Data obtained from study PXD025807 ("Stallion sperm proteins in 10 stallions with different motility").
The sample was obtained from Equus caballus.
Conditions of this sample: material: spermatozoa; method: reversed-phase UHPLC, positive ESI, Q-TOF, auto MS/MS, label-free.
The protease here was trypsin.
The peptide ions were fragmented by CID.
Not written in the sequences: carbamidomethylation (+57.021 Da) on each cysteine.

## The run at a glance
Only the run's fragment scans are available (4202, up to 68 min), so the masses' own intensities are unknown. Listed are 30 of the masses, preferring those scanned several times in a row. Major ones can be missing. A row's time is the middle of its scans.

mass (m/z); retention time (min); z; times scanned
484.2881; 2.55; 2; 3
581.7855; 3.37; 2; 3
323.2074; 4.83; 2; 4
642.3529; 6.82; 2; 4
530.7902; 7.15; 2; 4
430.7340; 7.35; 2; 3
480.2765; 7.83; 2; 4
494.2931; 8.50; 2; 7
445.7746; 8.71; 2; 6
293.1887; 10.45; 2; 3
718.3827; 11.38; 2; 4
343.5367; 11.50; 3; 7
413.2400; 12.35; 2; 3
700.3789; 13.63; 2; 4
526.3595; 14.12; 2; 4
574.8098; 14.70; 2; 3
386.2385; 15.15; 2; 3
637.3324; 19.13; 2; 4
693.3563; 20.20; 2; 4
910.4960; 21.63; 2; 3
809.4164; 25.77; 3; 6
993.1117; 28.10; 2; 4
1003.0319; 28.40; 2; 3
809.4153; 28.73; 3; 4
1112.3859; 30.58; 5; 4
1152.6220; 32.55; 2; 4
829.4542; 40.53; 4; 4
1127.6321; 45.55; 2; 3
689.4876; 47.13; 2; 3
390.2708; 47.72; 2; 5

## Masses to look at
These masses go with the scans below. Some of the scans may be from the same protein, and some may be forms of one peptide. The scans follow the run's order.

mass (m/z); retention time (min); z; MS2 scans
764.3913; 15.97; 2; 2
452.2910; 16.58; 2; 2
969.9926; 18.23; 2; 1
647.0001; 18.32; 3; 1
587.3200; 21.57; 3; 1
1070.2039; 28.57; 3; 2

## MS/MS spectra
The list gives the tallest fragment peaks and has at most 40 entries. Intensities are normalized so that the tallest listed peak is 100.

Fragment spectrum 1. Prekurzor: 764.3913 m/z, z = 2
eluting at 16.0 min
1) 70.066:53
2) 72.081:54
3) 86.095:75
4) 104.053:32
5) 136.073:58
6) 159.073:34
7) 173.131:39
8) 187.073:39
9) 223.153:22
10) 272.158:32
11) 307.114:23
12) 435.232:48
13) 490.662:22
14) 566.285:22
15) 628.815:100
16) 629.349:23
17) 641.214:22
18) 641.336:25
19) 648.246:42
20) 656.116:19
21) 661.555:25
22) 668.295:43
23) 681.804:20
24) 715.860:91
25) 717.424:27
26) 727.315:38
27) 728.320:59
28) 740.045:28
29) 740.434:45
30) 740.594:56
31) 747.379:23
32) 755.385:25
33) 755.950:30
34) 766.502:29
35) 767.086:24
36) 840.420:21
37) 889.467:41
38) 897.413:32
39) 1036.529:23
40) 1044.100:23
Possible identities:
  SAIYGFGDQSNLKK | 90%
Annotation:
ion	m/z
y6	717.42
y8	889.47
y9	1036.53
y11²⁺	628.82
b2	159.07
b3	272.16
b4	435.23
p-H2O²⁺	755.39
imm(L/I)	86.10
imm(Y)	136.07

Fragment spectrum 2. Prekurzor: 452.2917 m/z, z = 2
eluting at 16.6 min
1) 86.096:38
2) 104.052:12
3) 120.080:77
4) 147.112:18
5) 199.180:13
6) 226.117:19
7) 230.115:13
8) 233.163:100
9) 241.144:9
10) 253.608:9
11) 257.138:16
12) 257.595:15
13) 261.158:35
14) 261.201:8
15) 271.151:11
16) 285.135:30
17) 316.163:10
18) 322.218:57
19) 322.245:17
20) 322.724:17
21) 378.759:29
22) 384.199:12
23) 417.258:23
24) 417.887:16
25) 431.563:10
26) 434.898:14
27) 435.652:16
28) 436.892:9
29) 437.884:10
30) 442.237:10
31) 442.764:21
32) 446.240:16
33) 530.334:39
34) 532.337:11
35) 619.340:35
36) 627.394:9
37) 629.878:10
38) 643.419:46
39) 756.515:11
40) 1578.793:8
Possible identities:
  FLLINRK | 98%
Annotation:
ion	m/z
y1	147.11
y3	417.26
y4	530.33
y5	643.42
y5²⁺	322.22
y6	756.52
y6²⁺	378.76
b2	261.16
a2	233.16
NR internal	271.15
imm(L/I)	86.10
imm(F)	120.08

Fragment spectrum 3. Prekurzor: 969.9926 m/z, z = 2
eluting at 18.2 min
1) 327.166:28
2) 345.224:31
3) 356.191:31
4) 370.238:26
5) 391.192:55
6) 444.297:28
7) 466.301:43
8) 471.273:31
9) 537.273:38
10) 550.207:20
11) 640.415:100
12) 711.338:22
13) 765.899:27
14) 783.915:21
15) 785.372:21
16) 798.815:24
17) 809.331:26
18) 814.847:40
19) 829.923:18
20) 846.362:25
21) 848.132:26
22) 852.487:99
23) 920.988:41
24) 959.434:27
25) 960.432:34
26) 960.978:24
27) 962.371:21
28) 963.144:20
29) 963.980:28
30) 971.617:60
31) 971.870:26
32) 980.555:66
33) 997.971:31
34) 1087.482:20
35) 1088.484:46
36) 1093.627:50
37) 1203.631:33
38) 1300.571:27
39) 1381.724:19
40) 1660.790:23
Possible identities:
  YVQACSHLQPDPVVGLR | 90%
Annotation:
ion	m/z
y3	345.22
y4	444.30
y6	640.42
y8	852.49
y9	980.56
y10	1093.63
b3	391.19
b7	846.36
b8	959.43
b9	1087.48
y14-H2O²⁺	765.90
y15-H2O²⁺	829.92
p-H2O²⁺	960.98
PVVGL internal	466.30

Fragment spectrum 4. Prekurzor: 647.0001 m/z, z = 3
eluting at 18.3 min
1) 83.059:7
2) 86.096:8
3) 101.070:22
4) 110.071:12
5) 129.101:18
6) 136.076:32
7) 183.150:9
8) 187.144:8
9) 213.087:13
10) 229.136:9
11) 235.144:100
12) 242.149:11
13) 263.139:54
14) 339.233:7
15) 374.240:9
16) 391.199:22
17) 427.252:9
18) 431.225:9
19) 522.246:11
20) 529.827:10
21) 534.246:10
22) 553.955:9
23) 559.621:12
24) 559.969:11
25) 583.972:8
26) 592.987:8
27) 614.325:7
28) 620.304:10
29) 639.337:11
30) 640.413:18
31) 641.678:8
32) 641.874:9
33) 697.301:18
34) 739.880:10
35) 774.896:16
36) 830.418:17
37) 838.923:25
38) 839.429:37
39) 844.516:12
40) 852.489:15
The same neutral mass as scan 3, in a different charge state and at about the same time. The peaks in common include that scan's b3, y6 and y8.
Possible identities:
  YVQACSHLQPDPVVGLR | 90%
Annotation:
ion	m/z
y6	640.41
y8	852.49
y14²⁺	774.90
y15²⁺	838.92
y15³⁺	559.62
b2	263.14
b3	391.20
y15-NH3²⁺	830.42
a2	235.14
PD internal	213.09
LQ internal	242.15
imm(L/I)	86.10
imm(Q)	101.07
imm(H)	110.07
imm(Y)	136.08
y15²⁺ iso1	839.43

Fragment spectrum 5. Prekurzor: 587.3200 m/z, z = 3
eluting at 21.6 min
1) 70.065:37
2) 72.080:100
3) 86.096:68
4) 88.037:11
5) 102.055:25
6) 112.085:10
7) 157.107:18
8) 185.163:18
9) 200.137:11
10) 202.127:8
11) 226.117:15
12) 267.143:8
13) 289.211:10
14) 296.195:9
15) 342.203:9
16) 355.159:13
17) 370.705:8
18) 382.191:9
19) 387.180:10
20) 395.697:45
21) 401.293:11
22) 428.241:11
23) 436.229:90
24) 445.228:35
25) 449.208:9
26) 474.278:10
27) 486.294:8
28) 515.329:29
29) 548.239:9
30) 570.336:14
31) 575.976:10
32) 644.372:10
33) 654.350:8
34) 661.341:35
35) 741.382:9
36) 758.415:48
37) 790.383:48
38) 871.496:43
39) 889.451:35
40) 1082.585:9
Possible identities:
  HQGLPQEVLNENLLR | 99%
Annotation:
ion	m/z
y4	515.33
y5	644.37
y6	758.42
y7	871.50
b4	436.23
b5²⁺	267.14
b6	661.34
b7	790.38
b7²⁺	395.70
b8	889.45
b8²⁺	445.23
y1-H2O	157.11
y6-NH3	741.38
y6-H2O²⁺	370.71
y9-NH3	1082.59
y11-NH3²⁺	654.35
b7-NH3²⁺	387.18
PQ internal	226.12
EVL internal	342.20
PQE internal	355.16
imm(P)	70.07
imm(V)	72.08
imm(L/I)	86.10
imm(E)	102.06
imm(R-NH3)	112.09

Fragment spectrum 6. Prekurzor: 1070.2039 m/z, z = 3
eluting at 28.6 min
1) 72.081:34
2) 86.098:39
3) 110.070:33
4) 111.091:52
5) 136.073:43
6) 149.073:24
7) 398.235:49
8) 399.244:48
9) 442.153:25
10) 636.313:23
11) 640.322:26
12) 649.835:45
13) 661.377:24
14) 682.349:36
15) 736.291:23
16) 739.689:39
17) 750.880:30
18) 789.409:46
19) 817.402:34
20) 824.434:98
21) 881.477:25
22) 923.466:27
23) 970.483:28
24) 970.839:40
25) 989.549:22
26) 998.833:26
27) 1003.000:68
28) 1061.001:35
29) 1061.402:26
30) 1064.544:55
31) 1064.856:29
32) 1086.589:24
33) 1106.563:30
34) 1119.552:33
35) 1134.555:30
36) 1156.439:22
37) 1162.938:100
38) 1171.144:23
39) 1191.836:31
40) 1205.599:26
Possible identities:
  EGIHAQQKEPMIGVN[Deamidated]QELAYFYPELFR | 35%
  EGIHAQQKEPMIGVNQELAYFYPELFR isolated at M+1 | 25%
  EGIHAQQ[Deamidated]KEPMIGVNQELAYFYPELFR | 10%
Annotation, taking the likeliest candidate:
ion	m/z
y5	661.38
y6	824.43
y8	1134.56
y9	1205.60
y24³⁺	970.48
b6	636.31
b15²⁺	817.40
b20²⁺	1119.55
b14-H2O²⁺	750.88
imm(V)	72.08
imm(L/I)	86.10
imm(H)	110.07
imm(Y)	136.07

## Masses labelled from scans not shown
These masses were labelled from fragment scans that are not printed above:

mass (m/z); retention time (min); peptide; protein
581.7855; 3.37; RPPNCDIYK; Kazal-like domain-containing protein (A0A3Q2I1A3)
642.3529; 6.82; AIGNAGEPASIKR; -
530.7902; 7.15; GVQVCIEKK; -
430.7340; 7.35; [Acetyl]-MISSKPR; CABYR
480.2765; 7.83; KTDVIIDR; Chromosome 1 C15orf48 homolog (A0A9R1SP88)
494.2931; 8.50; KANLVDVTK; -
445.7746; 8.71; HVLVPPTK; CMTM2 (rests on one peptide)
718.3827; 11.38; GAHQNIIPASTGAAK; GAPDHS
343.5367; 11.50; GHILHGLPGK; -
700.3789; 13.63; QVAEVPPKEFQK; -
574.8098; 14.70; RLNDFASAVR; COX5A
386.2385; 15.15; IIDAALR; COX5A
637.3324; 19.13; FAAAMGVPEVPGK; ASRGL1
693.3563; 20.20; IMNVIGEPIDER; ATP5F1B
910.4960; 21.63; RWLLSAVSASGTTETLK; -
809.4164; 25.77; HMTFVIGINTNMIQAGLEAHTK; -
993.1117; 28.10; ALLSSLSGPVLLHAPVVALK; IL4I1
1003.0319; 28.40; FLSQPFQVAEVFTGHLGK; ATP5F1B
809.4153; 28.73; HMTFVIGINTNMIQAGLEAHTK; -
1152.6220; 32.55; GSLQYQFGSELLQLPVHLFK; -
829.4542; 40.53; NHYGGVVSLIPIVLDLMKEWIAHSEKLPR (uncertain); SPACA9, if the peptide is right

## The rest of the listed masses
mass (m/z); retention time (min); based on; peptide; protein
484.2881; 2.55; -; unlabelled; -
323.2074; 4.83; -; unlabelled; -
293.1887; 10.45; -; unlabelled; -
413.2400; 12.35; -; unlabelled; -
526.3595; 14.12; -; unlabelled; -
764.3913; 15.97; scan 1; SAIYGFGDQSNLKK; SCCPDH
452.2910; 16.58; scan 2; FLLINRK; SLC2A3
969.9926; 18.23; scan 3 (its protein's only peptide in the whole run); YVQACSHLQPDPVVGLR; TSC22D4 (rests on one peptide)
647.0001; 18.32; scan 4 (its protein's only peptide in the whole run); YVQACSHLQPDPVVGLR; TSC22D4 (rests on one peptide)
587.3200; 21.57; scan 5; HQGLPQEVLNENLLR; CSN1S1 of Bos taurus, a contaminant
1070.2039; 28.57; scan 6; EGIHAQQKEPMIGVN[Deamidated]QELAYFYPELFR (only a guess); CSN1S1 of Bos taurus, a contaminant, if the peptide is right
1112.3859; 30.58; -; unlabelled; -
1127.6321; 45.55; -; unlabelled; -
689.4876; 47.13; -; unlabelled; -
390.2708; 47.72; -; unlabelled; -